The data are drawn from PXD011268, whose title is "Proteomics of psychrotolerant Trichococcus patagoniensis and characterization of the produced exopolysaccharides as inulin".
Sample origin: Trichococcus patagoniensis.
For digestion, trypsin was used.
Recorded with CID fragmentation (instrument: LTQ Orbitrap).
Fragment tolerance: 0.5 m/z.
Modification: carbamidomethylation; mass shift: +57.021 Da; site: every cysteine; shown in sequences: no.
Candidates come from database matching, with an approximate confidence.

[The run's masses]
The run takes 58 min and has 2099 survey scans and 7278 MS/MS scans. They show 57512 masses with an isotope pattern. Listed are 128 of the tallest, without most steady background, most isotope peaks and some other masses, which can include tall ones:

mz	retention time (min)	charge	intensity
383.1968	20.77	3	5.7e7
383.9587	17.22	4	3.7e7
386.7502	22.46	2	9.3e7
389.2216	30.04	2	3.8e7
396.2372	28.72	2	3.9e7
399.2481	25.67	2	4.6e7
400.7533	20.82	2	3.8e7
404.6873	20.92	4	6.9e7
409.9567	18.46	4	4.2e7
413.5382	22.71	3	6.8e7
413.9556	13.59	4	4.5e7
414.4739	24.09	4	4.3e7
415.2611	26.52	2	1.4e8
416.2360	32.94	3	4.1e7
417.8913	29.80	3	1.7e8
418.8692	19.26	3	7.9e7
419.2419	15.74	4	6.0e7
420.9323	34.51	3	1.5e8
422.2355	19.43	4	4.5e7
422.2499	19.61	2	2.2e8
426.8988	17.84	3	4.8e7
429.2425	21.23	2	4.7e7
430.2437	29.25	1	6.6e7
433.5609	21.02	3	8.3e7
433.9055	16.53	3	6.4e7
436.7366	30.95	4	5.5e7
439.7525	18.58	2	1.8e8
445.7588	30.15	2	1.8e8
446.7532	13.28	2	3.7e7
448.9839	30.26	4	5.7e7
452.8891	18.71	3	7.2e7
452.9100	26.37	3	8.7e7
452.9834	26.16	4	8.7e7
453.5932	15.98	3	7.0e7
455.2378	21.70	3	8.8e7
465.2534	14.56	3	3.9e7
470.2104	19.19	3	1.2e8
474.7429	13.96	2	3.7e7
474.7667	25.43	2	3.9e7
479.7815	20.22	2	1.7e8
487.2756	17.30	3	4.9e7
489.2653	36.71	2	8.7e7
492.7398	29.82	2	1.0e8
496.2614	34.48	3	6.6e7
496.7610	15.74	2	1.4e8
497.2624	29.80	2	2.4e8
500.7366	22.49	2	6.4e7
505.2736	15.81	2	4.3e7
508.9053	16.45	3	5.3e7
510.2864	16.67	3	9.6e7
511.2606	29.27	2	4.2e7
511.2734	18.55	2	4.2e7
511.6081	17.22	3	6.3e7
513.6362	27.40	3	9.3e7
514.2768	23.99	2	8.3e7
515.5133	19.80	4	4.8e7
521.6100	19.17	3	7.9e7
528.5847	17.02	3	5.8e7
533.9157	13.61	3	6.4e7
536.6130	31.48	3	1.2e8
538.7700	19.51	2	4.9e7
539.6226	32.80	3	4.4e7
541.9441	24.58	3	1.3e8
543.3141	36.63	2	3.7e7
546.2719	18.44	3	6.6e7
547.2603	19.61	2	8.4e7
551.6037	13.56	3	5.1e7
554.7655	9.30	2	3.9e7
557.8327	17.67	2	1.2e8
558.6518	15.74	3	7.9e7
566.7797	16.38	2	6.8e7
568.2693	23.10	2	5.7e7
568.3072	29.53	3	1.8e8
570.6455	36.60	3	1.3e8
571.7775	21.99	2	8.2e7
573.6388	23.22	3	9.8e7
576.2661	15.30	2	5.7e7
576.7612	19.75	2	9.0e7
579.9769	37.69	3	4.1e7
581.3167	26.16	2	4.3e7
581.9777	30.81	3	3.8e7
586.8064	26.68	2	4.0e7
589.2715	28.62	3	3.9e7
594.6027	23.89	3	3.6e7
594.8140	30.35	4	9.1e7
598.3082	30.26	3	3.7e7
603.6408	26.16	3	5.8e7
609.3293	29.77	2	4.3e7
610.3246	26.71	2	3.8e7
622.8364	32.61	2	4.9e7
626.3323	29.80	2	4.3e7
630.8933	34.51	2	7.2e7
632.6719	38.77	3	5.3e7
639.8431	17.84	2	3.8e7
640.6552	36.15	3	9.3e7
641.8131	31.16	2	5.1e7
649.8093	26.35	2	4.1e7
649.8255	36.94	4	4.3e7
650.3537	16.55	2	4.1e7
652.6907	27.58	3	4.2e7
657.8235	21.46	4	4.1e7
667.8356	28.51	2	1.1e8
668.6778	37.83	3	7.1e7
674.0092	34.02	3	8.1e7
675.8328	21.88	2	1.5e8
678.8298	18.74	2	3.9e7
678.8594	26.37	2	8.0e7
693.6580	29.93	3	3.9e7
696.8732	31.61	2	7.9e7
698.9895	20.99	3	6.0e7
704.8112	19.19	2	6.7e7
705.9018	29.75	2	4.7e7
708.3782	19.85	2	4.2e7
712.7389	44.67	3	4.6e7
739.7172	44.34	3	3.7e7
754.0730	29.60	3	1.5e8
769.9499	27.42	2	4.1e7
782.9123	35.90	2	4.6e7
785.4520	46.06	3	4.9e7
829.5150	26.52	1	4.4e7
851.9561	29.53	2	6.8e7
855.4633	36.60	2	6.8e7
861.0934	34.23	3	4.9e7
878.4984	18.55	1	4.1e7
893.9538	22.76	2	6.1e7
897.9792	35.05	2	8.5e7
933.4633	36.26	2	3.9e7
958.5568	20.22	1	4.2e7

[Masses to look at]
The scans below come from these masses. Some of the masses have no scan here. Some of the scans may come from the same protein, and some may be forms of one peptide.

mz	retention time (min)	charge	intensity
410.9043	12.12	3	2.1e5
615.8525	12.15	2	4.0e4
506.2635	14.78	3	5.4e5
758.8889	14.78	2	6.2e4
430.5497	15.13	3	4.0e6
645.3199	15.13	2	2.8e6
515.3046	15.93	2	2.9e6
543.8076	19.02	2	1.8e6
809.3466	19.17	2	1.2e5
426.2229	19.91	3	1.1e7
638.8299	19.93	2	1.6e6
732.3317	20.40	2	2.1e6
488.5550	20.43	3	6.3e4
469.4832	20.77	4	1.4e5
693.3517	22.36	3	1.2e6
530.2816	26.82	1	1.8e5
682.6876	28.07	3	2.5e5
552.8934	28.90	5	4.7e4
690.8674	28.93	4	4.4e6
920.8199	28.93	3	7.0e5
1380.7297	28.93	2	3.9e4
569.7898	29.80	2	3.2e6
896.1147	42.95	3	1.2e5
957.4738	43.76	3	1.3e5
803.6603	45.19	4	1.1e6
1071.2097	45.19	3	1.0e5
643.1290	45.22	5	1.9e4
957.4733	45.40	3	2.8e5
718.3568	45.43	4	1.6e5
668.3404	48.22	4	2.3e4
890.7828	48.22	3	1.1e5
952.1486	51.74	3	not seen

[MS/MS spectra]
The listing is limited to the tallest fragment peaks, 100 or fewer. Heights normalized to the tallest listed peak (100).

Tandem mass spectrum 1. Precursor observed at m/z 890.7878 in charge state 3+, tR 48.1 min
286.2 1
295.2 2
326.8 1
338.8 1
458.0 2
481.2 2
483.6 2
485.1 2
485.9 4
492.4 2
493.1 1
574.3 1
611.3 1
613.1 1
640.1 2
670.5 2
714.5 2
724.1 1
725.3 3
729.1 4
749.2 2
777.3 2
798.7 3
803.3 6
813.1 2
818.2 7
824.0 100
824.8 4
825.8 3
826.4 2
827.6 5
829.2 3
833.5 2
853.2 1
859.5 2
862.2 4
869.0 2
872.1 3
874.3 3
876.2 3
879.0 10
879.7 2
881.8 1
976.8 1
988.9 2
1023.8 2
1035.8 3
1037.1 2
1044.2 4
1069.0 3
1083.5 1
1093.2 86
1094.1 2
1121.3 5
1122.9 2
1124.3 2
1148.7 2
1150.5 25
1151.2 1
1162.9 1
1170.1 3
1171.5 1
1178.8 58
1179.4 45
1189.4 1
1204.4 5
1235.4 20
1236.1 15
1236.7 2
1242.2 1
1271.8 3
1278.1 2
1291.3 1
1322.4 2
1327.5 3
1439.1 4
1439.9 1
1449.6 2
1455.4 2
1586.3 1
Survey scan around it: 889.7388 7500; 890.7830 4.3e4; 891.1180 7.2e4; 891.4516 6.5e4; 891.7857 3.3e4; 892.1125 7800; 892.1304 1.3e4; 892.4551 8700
Top candidate: SLIGDPTETAMVQYGLEKGFDLSAK [good, 90%]
What each peak is:
* 824.0 = y23³⁺
* 879.0 = y16²⁺
* 1093.2 = y20²⁺
* 1150.5 = y21²⁺
* 1170.1 = y22-H2O²⁺
* 1178.8 = y22²⁺
* 1235.4 = y23²⁺
* 1327.5 = y12

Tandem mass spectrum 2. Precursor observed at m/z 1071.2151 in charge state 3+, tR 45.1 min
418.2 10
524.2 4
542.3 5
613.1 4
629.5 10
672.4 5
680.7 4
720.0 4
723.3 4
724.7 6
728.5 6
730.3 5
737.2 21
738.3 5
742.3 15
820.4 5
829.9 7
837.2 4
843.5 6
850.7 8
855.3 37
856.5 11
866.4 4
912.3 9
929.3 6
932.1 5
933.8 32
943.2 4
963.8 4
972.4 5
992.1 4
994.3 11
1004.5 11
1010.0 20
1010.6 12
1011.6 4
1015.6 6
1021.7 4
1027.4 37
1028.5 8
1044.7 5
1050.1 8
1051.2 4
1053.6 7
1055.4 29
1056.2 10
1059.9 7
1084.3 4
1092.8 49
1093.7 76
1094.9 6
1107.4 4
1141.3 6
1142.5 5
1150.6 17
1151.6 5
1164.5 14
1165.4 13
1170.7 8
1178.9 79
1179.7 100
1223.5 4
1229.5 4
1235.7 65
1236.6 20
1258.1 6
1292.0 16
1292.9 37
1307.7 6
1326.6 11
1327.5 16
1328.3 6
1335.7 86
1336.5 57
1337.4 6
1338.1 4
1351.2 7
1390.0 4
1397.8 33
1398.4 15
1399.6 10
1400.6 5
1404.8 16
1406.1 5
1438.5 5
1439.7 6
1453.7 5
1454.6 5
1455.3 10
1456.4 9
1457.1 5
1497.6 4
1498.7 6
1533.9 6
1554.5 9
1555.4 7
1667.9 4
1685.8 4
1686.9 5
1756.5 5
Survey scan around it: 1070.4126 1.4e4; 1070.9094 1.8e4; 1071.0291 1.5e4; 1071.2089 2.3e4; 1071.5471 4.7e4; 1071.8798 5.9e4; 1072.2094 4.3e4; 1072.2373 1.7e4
Against scan 1, the neutral mass is about 541.28 Da heavier. Shared peaks include scan 1's y12, y20²⁺, y21²⁺, y22²⁺ and y23²⁺.
Top candidate: IANDKSLIGDPTETAMVQYGLEKGFDLSAK [firm, 99%]
What each peak is:
* 418.2 = y4
* 524.2 = b5-H2O
* 542.3 = b5
* 737.2 = y7
* 738.3 = y7 isotope
* 742.3 = b7
* 843.5 = y15²⁺
* 855.3 = b8
* 856.5 = b8 isotope
* 912.3 = b9
* 929.3 = y17²⁺
* 933.8 = b18-H2O²⁺ or y26³⁺
* 994.3 = y9 or y18²⁺
* 1010.0 = y28³⁺
* 1027.4 = b10
* 1028.5 = b10 isotope
* 1092.8 = y20²⁺
* 1150.6 = y21²⁺
* 1164.5 = y11
* 1165.4 = y11 isotope
* 1178.9 = y22²⁺
* 1235.7 = y23²⁺
* 1292.0 = y24²⁺
* 1326.6 = y25-H2O²⁺ or a13
* 1327.5 = y12
* 1335.7 = y25²⁺
* 1397.8 = b26²⁺
* 1457.1 = y27²⁺
* 1497.6 = b28²⁺
* 1685.8 = y15
* 1686.9 = y15 isotope

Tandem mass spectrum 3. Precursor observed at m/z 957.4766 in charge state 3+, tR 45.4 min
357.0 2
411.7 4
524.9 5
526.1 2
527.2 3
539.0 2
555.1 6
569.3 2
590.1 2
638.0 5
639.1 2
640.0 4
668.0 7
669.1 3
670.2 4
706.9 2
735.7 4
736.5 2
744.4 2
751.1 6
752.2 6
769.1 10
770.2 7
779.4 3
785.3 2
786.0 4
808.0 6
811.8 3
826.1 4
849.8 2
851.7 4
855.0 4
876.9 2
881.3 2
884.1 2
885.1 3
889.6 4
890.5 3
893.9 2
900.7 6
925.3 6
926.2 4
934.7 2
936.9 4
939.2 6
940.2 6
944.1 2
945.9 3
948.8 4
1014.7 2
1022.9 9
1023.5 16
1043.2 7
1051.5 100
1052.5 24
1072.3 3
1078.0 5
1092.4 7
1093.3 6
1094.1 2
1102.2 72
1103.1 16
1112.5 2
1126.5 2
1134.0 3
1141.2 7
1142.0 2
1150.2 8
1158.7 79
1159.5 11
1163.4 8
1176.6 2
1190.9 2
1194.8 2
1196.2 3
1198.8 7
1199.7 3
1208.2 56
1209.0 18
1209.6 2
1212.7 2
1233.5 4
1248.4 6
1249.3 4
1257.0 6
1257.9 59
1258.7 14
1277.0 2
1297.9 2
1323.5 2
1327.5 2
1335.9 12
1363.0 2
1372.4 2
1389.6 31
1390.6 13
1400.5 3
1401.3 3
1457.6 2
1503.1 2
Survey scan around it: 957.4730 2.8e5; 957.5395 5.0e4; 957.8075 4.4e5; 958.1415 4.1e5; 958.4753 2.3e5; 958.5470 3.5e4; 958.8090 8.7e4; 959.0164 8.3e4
Top candidate: AEGVVVLTGMNTEVGHIANM[+15.9949]LQNAEEK [firm, 99%]
What each peak is:
* 555.1 = b6
* 735.7 = y13²⁺
* 769.1 = b8
* 1022.9 = y18²⁺
* 1051.5 = y19²⁺
* 1092.4 = y9
* 1102.2 = y20²⁺
* 1150.2 = y21-NH3²⁺
* 1158.7 = y21²⁺
* 1163.4 = y10
* 1208.2 = y22²⁺
* 1233.5 = b24²⁺
* 1257.9 = y23²⁺
* 1335.9 = y25²⁺
* 1400.5 = b14
* 1401.3 = b14 isotope
* 1457.6 = b15

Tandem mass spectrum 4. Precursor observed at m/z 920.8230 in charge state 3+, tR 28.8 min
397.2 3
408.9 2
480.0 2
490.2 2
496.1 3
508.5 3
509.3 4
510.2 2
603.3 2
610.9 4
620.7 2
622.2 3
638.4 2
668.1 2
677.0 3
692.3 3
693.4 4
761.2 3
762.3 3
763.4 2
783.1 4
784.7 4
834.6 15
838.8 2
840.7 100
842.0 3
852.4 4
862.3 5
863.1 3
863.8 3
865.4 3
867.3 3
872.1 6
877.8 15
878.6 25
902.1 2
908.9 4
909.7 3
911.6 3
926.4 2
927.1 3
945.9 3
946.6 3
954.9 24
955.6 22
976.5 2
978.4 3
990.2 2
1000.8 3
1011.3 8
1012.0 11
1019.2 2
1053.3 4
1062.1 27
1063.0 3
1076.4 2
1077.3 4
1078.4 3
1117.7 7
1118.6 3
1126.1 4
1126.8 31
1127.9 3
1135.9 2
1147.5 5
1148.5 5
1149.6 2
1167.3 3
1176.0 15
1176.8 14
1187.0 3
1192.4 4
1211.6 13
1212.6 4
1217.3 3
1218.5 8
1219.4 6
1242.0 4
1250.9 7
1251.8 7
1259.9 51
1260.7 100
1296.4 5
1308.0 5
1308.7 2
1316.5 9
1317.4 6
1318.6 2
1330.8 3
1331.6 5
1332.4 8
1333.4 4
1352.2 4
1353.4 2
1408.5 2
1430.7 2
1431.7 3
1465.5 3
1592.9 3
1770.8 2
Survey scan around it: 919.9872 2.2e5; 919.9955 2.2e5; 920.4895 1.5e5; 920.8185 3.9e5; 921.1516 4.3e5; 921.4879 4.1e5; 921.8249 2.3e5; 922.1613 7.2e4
Top candidate: KLPAVETLGGTEVICSDKTGTLTQNK [firm, 99%]
What each peak is:
* 490.2 = y4
* 509.3 = b5
* 603.3 = y5
* 638.4 = b6
* 783.1 = y14²⁺
* 840.7 = y24³⁺
* 852.4 = b8
* 878.6 = y25³⁺
* 954.9 = y18²⁺
* 1012.0 = y19²⁺
* 1062.1 = y20²⁺
* 1126.8 = y21²⁺
* 1176.0 = y22²⁺
* 1211.6 = y23²⁺
* 1259.9 = y24²⁺
* 1316.5 = y25²⁺
* 1770.8 = b17

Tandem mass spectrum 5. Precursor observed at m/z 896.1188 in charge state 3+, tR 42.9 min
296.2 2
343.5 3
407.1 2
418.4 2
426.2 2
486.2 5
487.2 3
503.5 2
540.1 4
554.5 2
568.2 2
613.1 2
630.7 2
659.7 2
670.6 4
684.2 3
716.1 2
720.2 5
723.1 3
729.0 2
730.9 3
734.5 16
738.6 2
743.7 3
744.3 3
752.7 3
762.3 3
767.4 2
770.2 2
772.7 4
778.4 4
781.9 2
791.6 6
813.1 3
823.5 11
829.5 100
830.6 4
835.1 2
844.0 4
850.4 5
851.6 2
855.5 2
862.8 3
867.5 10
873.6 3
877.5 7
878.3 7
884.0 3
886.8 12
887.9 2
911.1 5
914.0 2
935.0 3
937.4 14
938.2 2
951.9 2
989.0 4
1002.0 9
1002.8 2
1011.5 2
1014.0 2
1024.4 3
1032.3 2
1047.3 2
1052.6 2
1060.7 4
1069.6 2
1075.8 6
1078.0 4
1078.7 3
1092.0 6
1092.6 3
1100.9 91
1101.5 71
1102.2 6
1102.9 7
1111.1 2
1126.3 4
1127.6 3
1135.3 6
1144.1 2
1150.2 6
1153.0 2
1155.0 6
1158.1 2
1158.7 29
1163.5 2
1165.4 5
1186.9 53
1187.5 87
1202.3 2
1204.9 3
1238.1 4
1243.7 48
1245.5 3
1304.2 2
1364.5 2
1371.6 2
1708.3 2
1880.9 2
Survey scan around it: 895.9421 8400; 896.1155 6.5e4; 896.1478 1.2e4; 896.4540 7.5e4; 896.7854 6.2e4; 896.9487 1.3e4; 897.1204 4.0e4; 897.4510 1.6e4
Relative to scan 1, the neutral mass is about 15.99 Da heavier. Shifted by that mass, divided by the ion's charge: scan 1's y16²⁺ to 886.8, y20²⁺ to 1100.9, y21²⁺ to 1158.7, y23²⁺ to 1243.7, y23³⁺ to 829.5.
Top candidate: SLIGDPTETAM[+15.9949]VQYGLEKGFDLSAK [firm, 99%]
What each peak is:
* 296.2 = b3-H2O
* 418.4 = y4
* 734.5 = y20³⁺
* 823.5 = y23-H2O³⁺
* 829.5 = y23³⁺
* 867.5 = y24³⁺
* 886.8 = y16²⁺
* 937.4 = y17²⁺
* 1002.0 = y18²⁺
* 1052.6 = y19²⁺
* 1100.9 = y20²⁺
* 1135.3 = b21²⁺
* 1158.7 = y21²⁺
* 1187.5 = y22²⁺
* 1243.7 = y23²⁺

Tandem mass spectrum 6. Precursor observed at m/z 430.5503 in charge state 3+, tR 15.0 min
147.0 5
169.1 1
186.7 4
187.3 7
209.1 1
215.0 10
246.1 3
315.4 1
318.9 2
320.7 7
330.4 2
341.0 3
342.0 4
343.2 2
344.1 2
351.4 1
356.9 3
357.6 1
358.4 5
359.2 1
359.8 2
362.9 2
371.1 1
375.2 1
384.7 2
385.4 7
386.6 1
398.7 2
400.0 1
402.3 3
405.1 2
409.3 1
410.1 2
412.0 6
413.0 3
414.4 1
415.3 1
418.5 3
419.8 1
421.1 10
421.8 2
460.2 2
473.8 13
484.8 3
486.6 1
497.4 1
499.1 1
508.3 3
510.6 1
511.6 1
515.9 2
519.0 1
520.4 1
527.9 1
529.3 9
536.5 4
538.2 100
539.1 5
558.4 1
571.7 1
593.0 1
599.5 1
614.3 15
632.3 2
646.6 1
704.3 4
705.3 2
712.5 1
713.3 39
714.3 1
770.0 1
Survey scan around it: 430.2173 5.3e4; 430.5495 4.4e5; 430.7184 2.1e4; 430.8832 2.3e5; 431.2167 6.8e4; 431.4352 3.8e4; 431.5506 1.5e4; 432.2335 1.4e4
Top candidate: DVETDAALGDRK [good, 90%]
What each peak is:
* 147.0 = y1
* 215.0 = b2
* 344.1 = b3
* 473.8 = y9²⁺
* 529.3 = y10-H2O²⁺
* 538.2 = y10²⁺
* 713.3 = y7-NH3
* 714.3 = y7-NH3 isotope

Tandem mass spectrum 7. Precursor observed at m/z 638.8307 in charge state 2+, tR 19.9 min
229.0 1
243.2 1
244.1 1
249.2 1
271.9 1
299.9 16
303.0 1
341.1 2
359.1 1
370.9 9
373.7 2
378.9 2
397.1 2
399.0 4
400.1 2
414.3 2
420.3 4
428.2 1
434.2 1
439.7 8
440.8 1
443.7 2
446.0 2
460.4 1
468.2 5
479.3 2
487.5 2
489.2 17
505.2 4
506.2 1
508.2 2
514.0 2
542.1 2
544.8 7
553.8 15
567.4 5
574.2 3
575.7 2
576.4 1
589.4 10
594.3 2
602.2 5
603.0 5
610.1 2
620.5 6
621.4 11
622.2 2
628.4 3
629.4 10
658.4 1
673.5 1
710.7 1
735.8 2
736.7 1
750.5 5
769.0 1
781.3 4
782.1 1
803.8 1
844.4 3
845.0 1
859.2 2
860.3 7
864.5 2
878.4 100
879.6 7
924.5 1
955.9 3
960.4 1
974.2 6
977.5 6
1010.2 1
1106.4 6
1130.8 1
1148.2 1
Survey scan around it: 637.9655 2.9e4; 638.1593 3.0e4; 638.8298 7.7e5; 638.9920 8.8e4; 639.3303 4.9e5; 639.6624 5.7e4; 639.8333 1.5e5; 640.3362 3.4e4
Top candidate: VAEVPFESDRK [firm, 99%]
What each peak is:
* 299.9 = b3
* 370.9 = a4
* 399.0 = b4
* 439.7 = y7²⁺
* 468.2 = a5
* 489.2 = y8²⁺
* 505.2 = y4
* 506.2 = y4 isotope
* 544.8 = y9-H2O²⁺
* 553.8 = y9²⁺
* 589.4 = y10²⁺
* 629.4 = precursor-H2O²⁺
* 781.3 = y6
* 859.2 = b8
* 860.3 = y7-H2O
* 878.4 = y7
* 974.2 = b9
* 977.5 = y8
* 1106.4 = y9

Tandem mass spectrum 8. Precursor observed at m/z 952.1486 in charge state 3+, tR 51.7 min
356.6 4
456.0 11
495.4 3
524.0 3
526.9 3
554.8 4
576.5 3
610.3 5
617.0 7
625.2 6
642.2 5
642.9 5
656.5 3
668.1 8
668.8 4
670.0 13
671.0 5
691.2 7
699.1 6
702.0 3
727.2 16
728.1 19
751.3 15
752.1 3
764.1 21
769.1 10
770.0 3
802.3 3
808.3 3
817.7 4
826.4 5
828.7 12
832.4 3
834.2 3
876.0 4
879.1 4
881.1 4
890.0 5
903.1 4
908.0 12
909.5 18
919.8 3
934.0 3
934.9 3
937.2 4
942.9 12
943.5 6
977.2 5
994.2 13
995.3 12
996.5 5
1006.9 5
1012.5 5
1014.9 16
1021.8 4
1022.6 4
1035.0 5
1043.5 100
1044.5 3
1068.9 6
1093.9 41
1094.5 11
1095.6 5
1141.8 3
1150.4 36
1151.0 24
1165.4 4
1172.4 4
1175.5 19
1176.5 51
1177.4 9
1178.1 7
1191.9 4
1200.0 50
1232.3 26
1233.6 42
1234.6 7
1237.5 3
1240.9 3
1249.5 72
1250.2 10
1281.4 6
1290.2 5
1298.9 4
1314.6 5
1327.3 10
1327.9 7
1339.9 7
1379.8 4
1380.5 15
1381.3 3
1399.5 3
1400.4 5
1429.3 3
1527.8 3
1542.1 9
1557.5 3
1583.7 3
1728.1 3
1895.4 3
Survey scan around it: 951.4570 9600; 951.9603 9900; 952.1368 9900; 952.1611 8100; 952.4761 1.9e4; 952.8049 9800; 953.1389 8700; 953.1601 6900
Compared with scan 3, the neutral mass is about 15.98 Da lighter. Shifted by that mass, divided by the ion's charge: that scan's y13²⁺ to 728.1, y18²⁺ to 1014.9, y19²⁺ to 1043.5, y20²⁺ to 1093.9, y21²⁺ to 1150.4.
Top candidate: AEGVVVLTGMNTEVGHIANMLQNAEEK [firm, 99%]
What each peak is:
* 728.1 = y13²⁺
* 751.3 = b8-H2O
* 752.1 = b8-H2O isotope
* 826.4 = b9
* 890.0 = b18²⁺
* 1012.5 = b20²⁺
* 1014.9 = y18²⁺
* 1043.5 = y19²⁺
* 1093.9 = y20²⁺
* 1150.4 = y21²⁺
* 1200.0 = y22²⁺
* 1249.5 = y23²⁺
* 1327.9 = y25²⁺
* 1380.5 = y12-NH3
* 1381.3 = y12-NH3 isotope

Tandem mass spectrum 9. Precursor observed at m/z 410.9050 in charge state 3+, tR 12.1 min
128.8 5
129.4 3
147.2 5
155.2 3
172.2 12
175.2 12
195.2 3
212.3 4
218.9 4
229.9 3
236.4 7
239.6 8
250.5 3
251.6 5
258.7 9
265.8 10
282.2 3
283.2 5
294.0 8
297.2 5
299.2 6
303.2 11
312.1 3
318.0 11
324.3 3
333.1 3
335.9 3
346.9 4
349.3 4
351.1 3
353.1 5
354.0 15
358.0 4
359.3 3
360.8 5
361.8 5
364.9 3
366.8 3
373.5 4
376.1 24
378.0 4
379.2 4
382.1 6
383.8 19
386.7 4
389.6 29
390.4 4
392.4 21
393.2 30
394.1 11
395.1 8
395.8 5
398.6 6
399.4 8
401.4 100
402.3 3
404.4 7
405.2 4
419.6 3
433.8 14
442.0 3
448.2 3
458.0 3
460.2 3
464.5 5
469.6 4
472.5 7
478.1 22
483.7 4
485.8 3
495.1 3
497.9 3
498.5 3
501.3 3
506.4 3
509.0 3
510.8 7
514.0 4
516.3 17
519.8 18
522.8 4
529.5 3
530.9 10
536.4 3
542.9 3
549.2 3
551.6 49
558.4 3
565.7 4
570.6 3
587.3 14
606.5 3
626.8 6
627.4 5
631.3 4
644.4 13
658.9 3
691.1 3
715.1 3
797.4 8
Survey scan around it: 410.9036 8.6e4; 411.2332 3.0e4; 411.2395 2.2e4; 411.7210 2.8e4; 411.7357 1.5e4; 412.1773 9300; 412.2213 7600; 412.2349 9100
Top candidate: KM[+15.9949]ASPLANVKR [firm, 99%]
What each peak is:
* 175.2 = y1
* 258.7 = y4²⁺
* 303.2 = y2
* 399.4 = y7²⁺
* 478.1 = y9²⁺
* 516.3 = y4
* 519.8 = b10-H2O²⁺
* 551.6 = y10²⁺
* 587.3 = y5
* 644.4 = b6
* 797.4 = y7

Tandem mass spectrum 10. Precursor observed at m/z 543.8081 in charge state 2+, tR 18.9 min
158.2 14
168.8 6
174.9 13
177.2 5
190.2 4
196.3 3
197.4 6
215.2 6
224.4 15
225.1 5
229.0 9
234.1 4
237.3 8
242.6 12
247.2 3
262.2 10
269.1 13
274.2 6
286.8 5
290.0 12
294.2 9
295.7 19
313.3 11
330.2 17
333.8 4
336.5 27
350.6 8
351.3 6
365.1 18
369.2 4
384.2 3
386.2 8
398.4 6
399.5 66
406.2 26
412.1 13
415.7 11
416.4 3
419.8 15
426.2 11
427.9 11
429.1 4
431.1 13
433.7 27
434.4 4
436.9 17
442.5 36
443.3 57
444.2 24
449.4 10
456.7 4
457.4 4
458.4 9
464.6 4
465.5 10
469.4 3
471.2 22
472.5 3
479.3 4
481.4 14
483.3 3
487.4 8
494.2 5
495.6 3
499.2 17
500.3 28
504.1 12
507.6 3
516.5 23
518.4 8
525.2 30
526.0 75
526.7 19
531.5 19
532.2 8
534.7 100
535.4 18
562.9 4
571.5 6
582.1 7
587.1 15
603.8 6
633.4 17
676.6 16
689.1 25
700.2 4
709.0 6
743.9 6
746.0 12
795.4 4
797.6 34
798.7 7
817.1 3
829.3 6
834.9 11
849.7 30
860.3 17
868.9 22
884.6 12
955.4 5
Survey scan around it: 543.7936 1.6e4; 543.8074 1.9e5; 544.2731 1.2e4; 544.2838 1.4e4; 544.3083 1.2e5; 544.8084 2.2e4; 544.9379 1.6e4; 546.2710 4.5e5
Compared with scan 9, this peptide measures about 144.09 Da lighter. Recurring here: scan 9's y4, y7 and y7²⁺. Shifted by that mass: that scan's b6 to 500.3 (b5 here).
Top candidate: MASPLANVKR [firm, 98%]
What each peak is:
* 158.2 = y1-NH3
* 262.2 = a3
* 290.0 = b3
* 294.2 = y5²⁺
* 369.2 = b4-H2O
* 399.5 = y7²⁺
* 500.3 = b5
* 516.5 = y4
* 534.7 = precursor-H2O²⁺
* 571.5 = b6
* 797.6 = y7
* 798.7 = y7 isotope
* 884.6 = y8

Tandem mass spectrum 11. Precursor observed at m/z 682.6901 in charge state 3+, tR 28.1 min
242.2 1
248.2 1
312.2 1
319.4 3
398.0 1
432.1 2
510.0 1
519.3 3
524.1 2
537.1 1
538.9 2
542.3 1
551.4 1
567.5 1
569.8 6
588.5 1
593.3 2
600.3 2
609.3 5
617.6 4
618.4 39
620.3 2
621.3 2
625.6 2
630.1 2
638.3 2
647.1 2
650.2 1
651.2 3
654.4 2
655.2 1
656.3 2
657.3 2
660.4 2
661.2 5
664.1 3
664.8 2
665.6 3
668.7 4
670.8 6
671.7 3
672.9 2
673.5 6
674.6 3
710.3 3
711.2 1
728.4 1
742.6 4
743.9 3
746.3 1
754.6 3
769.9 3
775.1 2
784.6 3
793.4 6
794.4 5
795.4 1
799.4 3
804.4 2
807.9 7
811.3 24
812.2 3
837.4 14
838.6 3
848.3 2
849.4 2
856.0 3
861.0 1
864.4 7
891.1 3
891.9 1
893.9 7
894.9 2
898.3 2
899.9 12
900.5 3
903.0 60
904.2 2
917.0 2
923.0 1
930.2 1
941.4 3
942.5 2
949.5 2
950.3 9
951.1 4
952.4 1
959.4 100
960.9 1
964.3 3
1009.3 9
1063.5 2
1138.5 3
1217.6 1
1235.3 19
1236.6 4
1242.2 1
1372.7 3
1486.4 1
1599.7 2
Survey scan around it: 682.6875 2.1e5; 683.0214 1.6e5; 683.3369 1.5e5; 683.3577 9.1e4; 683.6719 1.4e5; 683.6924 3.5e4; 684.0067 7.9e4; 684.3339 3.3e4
Top candidate: KLMSTIHPEGNQFMIATK [firm, 99%]
What each peak is:
* 519.3 = b9²⁺
* 569.8 = y10²⁺
* 618.4 = y11²⁺
* 668.7 = b12²⁺
* 710.3 = y6
* 711.2 = y6 isotope
* 807.9 = b14²⁺
* 811.3 = b7
* 812.2 = b7 isotope
* 837.4 = y15²⁺
* 864.4 = b15²⁺
* 899.9 = b16²⁺
* 903.0 = y16²⁺
* 950.3 = b17²⁺ or y17-H2O²⁺
* 959.4 = y17²⁺
* 1009.3 = y9
* 1138.5 = y10
* 1235.3 = y11
* 1372.7 = y12

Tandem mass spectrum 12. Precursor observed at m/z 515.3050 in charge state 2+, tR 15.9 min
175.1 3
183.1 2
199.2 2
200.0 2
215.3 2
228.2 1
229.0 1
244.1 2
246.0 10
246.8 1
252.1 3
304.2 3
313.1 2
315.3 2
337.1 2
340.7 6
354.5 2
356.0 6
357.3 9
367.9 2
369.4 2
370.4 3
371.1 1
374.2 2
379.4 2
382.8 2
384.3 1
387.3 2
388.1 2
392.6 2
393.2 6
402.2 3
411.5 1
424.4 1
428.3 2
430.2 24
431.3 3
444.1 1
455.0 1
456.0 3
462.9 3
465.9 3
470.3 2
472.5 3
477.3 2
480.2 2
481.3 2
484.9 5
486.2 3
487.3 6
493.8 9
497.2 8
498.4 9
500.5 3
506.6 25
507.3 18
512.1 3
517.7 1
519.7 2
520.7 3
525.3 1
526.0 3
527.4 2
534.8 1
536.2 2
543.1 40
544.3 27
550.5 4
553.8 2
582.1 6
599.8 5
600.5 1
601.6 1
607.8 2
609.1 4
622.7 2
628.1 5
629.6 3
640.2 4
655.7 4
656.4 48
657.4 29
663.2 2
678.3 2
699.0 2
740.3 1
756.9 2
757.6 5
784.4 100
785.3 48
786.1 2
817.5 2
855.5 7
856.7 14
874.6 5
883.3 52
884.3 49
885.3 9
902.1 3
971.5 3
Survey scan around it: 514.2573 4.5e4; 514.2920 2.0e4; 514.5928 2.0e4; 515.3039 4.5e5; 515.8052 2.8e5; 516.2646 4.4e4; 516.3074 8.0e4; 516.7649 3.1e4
Top candidate: RSGEIIQVK [firm, 99%]
What each peak is:
* 244.1 = b2
* 246.0 = y2
* 357.3 = y3-NH3
* 374.2 = y3
* 402.2 = a4
* 430.2 = b4
* 431.3 = b4 isotope
* 470.3 = y4-NH3
* 487.3 = y4
* 506.6 = precursor-H2O²⁺
* 543.1 = b5
* 656.4 = b6
* 784.4 = b7
* 785.3 = b7 isotope

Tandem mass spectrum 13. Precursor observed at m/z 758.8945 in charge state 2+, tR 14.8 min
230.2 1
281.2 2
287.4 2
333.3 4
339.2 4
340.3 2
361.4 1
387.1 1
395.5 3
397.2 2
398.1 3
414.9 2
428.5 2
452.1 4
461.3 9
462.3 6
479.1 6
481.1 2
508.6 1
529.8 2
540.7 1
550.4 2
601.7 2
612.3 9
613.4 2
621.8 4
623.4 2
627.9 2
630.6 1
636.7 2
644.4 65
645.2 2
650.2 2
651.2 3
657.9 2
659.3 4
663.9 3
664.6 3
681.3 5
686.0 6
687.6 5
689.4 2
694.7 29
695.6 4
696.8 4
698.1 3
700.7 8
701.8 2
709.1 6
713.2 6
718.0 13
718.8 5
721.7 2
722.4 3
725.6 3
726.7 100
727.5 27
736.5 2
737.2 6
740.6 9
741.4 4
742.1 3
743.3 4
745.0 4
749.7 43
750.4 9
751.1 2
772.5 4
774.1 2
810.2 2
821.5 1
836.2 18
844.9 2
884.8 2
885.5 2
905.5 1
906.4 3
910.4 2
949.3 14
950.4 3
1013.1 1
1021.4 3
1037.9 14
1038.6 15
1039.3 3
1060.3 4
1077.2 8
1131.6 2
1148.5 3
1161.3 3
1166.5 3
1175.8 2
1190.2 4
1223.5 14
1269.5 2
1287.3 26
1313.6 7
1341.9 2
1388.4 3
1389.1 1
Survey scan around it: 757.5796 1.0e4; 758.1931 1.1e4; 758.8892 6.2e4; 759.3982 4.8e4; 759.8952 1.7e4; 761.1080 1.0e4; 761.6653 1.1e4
Top candidate: KTPLQINQDQM[+15.9949]GK [firm, 99%]
What each peak is:
* 461.3 = y4-H2O
* 479.1 = y4
* 644.4 = y11²⁺
* 681.3 = b6
* 694.7 = y12²⁺
* 749.7 = precursor-H2O²⁺
* 836.2 = y7
* 906.4 = b8-NH3
* 949.3 = y8
* 950.4 = y8 isotope
* 1021.4 = b9-NH3
* 1038.6 = b9
* 1060.3 = y9-NH3
* 1148.5 = b10-H2O
* 1166.5 = b10
* 1269.5 = y11-H2O
* 1287.3 = y11
* 1313.6 = b11

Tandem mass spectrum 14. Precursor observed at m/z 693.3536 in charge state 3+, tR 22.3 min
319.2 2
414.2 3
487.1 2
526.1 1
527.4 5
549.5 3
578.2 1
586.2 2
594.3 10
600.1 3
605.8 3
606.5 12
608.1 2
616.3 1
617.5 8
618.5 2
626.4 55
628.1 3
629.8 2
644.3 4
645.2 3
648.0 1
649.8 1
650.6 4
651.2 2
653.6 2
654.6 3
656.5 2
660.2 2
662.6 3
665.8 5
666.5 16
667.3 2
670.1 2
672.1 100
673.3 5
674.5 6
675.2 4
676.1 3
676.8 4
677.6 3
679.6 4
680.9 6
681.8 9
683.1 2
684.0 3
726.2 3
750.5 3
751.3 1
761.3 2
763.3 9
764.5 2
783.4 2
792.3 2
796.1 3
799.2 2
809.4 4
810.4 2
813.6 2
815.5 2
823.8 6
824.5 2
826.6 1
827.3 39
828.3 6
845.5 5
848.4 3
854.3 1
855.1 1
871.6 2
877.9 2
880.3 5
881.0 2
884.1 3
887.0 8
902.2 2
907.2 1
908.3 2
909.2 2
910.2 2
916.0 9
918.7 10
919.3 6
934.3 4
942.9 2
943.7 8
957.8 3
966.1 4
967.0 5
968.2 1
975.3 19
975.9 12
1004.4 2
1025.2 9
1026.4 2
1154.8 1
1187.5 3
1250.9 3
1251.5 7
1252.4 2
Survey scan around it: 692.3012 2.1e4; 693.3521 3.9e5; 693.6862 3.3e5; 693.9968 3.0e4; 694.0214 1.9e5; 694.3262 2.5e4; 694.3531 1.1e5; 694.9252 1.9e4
Against scan 11, this peptide measures about 31.99 Da heavier. Moved by the same mass, divided by the ion's charge: scan 11's b14²⁺ to 823.8, b15²⁺ to 880.3, b16²⁺ to 916.0, y16²⁺ to 918.7, y17²⁺ to 975.3.
Top candidate: KLM[+15.9949]STIHPEGNQFM[+15.9949]IATK [firm, 99%]
What each peak is:
* 626.4 = y11²⁺
* 672.1 = b6-H2O
* 676.8 = b12²⁺
* 726.2 = y6
* 750.5 = b13²⁺
* 823.8 = b14²⁺
* 827.3 = b7
* 828.3 = b7 isotope
* 845.5 = y15²⁺
* 880.3 = b15²⁺
* 916.0 = b16²⁺
* 918.7 = y16²⁺
* 975.3 = y17²⁺
* 1025.2 = y9
* 1251.5 = y11
* 1252.4 = y11 isotope

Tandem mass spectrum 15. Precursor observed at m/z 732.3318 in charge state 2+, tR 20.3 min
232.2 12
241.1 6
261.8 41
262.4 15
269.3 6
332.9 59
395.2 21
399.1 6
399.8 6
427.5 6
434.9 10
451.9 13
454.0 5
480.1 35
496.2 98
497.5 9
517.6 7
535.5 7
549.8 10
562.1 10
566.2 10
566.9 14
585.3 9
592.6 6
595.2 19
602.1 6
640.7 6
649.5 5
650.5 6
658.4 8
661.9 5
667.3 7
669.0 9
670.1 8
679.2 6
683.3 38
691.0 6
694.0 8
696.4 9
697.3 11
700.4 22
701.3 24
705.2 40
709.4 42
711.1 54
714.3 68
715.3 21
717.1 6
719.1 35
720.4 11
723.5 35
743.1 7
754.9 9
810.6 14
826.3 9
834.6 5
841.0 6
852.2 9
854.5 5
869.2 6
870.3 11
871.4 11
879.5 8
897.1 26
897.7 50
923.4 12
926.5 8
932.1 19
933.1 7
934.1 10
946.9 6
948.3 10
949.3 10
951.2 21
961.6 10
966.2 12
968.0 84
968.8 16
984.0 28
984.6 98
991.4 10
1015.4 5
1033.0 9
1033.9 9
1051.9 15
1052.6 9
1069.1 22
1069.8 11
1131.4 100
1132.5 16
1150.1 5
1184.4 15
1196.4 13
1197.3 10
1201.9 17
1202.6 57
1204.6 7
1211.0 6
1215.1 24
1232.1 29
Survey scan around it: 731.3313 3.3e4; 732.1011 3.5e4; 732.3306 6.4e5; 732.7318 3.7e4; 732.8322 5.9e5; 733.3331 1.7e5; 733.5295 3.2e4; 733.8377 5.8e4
Top candidate: NM[+15.9949]AFSSTNVTYGR [firm, 99%]
What each peak is:
* 232.2 = y2
* 261.8 = b2
* 332.9 = b3
* 395.2 = y3
* 480.1 = b4
* 496.2 = y4
* 566.2 = y10²⁺
* 566.9 = b5
* 595.2 = y5
* 709.4 = y6
* 723.5 = precursor-H2O²⁺
* 852.2 = b8-NH3
* 869.2 = b8
* 951.2 = b9-NH3
* 968.0 = b9
* 984.6 = y9
* 1131.4 = y10
* 1132.5 = y10 isotope
* 1202.6 = y11

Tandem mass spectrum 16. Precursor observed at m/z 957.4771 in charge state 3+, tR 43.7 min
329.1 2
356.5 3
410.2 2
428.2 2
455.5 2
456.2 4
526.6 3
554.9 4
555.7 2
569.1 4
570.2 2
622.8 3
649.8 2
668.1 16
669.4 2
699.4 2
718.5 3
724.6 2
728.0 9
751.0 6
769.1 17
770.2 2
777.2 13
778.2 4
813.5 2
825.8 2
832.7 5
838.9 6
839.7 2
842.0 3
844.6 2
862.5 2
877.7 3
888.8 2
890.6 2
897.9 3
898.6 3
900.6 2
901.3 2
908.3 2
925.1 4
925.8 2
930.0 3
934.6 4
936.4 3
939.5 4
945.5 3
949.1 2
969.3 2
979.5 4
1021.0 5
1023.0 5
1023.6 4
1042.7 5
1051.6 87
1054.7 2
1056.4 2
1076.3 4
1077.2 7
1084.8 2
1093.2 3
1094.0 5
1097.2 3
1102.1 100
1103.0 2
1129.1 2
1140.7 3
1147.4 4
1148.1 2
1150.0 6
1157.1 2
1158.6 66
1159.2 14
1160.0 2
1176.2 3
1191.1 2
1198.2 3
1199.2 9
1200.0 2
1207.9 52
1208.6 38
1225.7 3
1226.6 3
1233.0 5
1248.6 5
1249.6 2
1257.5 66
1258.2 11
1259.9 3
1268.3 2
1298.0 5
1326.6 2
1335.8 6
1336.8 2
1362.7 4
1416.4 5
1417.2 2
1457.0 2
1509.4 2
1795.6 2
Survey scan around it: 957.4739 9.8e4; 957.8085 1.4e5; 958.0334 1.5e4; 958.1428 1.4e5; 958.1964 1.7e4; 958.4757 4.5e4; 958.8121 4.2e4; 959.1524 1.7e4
The same precursor as scan 3, but 2 min earlier. A modification may sit on another residue here, which would move the fragments between the two sites. Shared peaks include that scan's b8, y18²⁺, y19²⁺, y20²⁺, y21²⁺, y22²⁺ and y23²⁺.
Top candidate: AEGVVVLTGM[+15.9949]NTEVGHIANMLQNAEEK [firm, 99%]
What each peak is:
* 456.2 = b5
* 668.1 = b7
* 728.0 = y13²⁺ or b15-H2O²⁺
* 769.1 = b8
* 770.2 = b8 isotope
* 777.2 = y14²⁺
* 897.9 = b18²⁺
* 1023.0 = y18²⁺
* 1051.6 = y19²⁺
* 1076.3 = y9
* 1102.1 = y20²⁺
* 1147.4 = y10
* 1158.6 = y21²⁺
* 1199.2 = y22-H2O²⁺ or y22-NH3²⁺
* 1207.9 = y22²⁺
* 1257.5 = y23²⁺
* 1416.4 = b14
* 1417.2 = b14 isotope

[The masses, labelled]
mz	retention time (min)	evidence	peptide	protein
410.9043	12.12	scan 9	KM[+15.9949]ASPLANVKR	P-type Ca(2+) transporter (A0A2T5IMW7)
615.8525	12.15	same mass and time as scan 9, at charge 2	KM[+15.9949]ASPLANVKR	P-type Ca(2+) transporter (A0A2T5IMW7)
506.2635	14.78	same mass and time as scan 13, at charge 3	KTPLQINQDQM[+15.9949]GK	P-type Ca(2+) transporter (A0A2T5IMW7)
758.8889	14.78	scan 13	KTPLQINQDQM[+15.9949]GK	P-type Ca(2+) transporter (A0A2T5IMW7)
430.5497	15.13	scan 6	DVETDAALGDRK	P-type Ca(2+) transporter (A0A2T5IMW7)
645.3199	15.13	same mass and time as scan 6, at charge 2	DVETDAALGDRK	P-type Ca(2+) transporter (A0A2T5IMW7)
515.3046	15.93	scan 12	RSGEIIQVK	P-type Ca(2+) transporter (A0A2T5IMW7)
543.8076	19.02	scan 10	MASPLANVKR	P-type Ca(2+) transporter (A0A2T5IMW7)
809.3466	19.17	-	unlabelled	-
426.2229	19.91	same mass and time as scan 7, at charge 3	VAEVPFESDRK	P-type Ca(2+) transporter (A0A2T5IMW7)
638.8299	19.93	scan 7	VAEVPFESDRK	P-type Ca(2+) transporter (A0A2T5IMW7)
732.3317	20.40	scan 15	NM[+15.9949]AFSSTNVTYGR	P-type Ca(2+) transporter (A0A2T5IMW7)
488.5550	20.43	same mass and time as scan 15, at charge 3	NM[+15.9949]AFSSTNVTYGR	P-type Ca(2+) transporter (A0A2T5IMW7)
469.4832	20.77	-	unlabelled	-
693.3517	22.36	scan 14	KLM[+15.9949]STIHPEGNQFM[+15.9949]IATK	P-type Ca(2+) transporter (A0A2T5IMW7)
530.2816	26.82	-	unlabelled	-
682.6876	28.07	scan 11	KLMSTIHPEGNQFMIATK	P-type Ca(2+) transporter (A0A2T5IMW7)
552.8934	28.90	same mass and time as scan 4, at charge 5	KLPAVETLGGTEVICSDKTGTLTQNK	P-type Ca(2+) transporter (A0A2T5IMW7)
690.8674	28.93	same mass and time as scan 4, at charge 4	KLPAVETLGGTEVICSDKTGTLTQNK	P-type Ca(2+) transporter (A0A2T5IMW7)
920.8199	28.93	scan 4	KLPAVETLGGTEVICSDKTGTLTQNK	P-type Ca(2+) transporter (A0A2T5IMW7)
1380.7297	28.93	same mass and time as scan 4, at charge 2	KLPAVETLGGTEVICSDKTGTLTQNK	P-type Ca(2+) transporter (A0A2T5IMW7)
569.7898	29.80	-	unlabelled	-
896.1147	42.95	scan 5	SLIGDPTETAM[+15.9949]VQYGLEKGFDLSAK	P-type Ca(2+) transporter (A0A2T5IMW7)
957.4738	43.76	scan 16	AEGVVVLTGM[+15.9949]NTEVGHIANMLQNAEEK	P-type Ca(2+) transporter (A0A2T5IMW7)
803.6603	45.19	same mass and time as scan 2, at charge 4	IANDKSLIGDPTETAMVQYGLEKGFDLSAK	P-type Ca(2+) transporter (A0A2T5IMW7)
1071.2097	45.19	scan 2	IANDKSLIGDPTETAMVQYGLEKGFDLSAK	P-type Ca(2+) transporter (A0A2T5IMW7)
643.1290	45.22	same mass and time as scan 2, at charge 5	IANDKSLIGDPTETAMVQYGLEKGFDLSAK	P-type Ca(2+) transporter (A0A2T5IMW7)
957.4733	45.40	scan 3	AEGVVVLTGMNTEVGHIANM[+15.9949]LQNAEEK	P-type Ca(2+) transporter (A0A2T5IMW7)
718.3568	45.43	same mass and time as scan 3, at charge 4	AEGVVVLTGMNTEVGHIANM[+15.9949]LQNAEEK	P-type Ca(2+) transporter (A0A2T5IMW7)
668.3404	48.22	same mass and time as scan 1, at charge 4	SLIGDPTETAMVQYGLEKGFDLSAK	P-type Ca(2+) transporter (A0A2T5IMW7)
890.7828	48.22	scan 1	SLIGDPTETAMVQYGLEKGFDLSAK	P-type Ca(2+) transporter (A0A2T5IMW7)
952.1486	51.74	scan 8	AEGVVVLTGMNTEVGHIANMLQNAEEK	P-type Ca(2+) transporter (A0A2T5IMW7)

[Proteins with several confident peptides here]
- Scans 1, 2, 3, 4, 5, 6, 7, 8, 9, 10, 11, 12, 13, 14, 15 and 16: 12 peptides of P-type Ca(2+) transporter (C8U37_10563, A0A2T5IMW7). These scans cover residues 117-135, 185-249, 317-342, 379-408 and 415-442 of its 890 residues.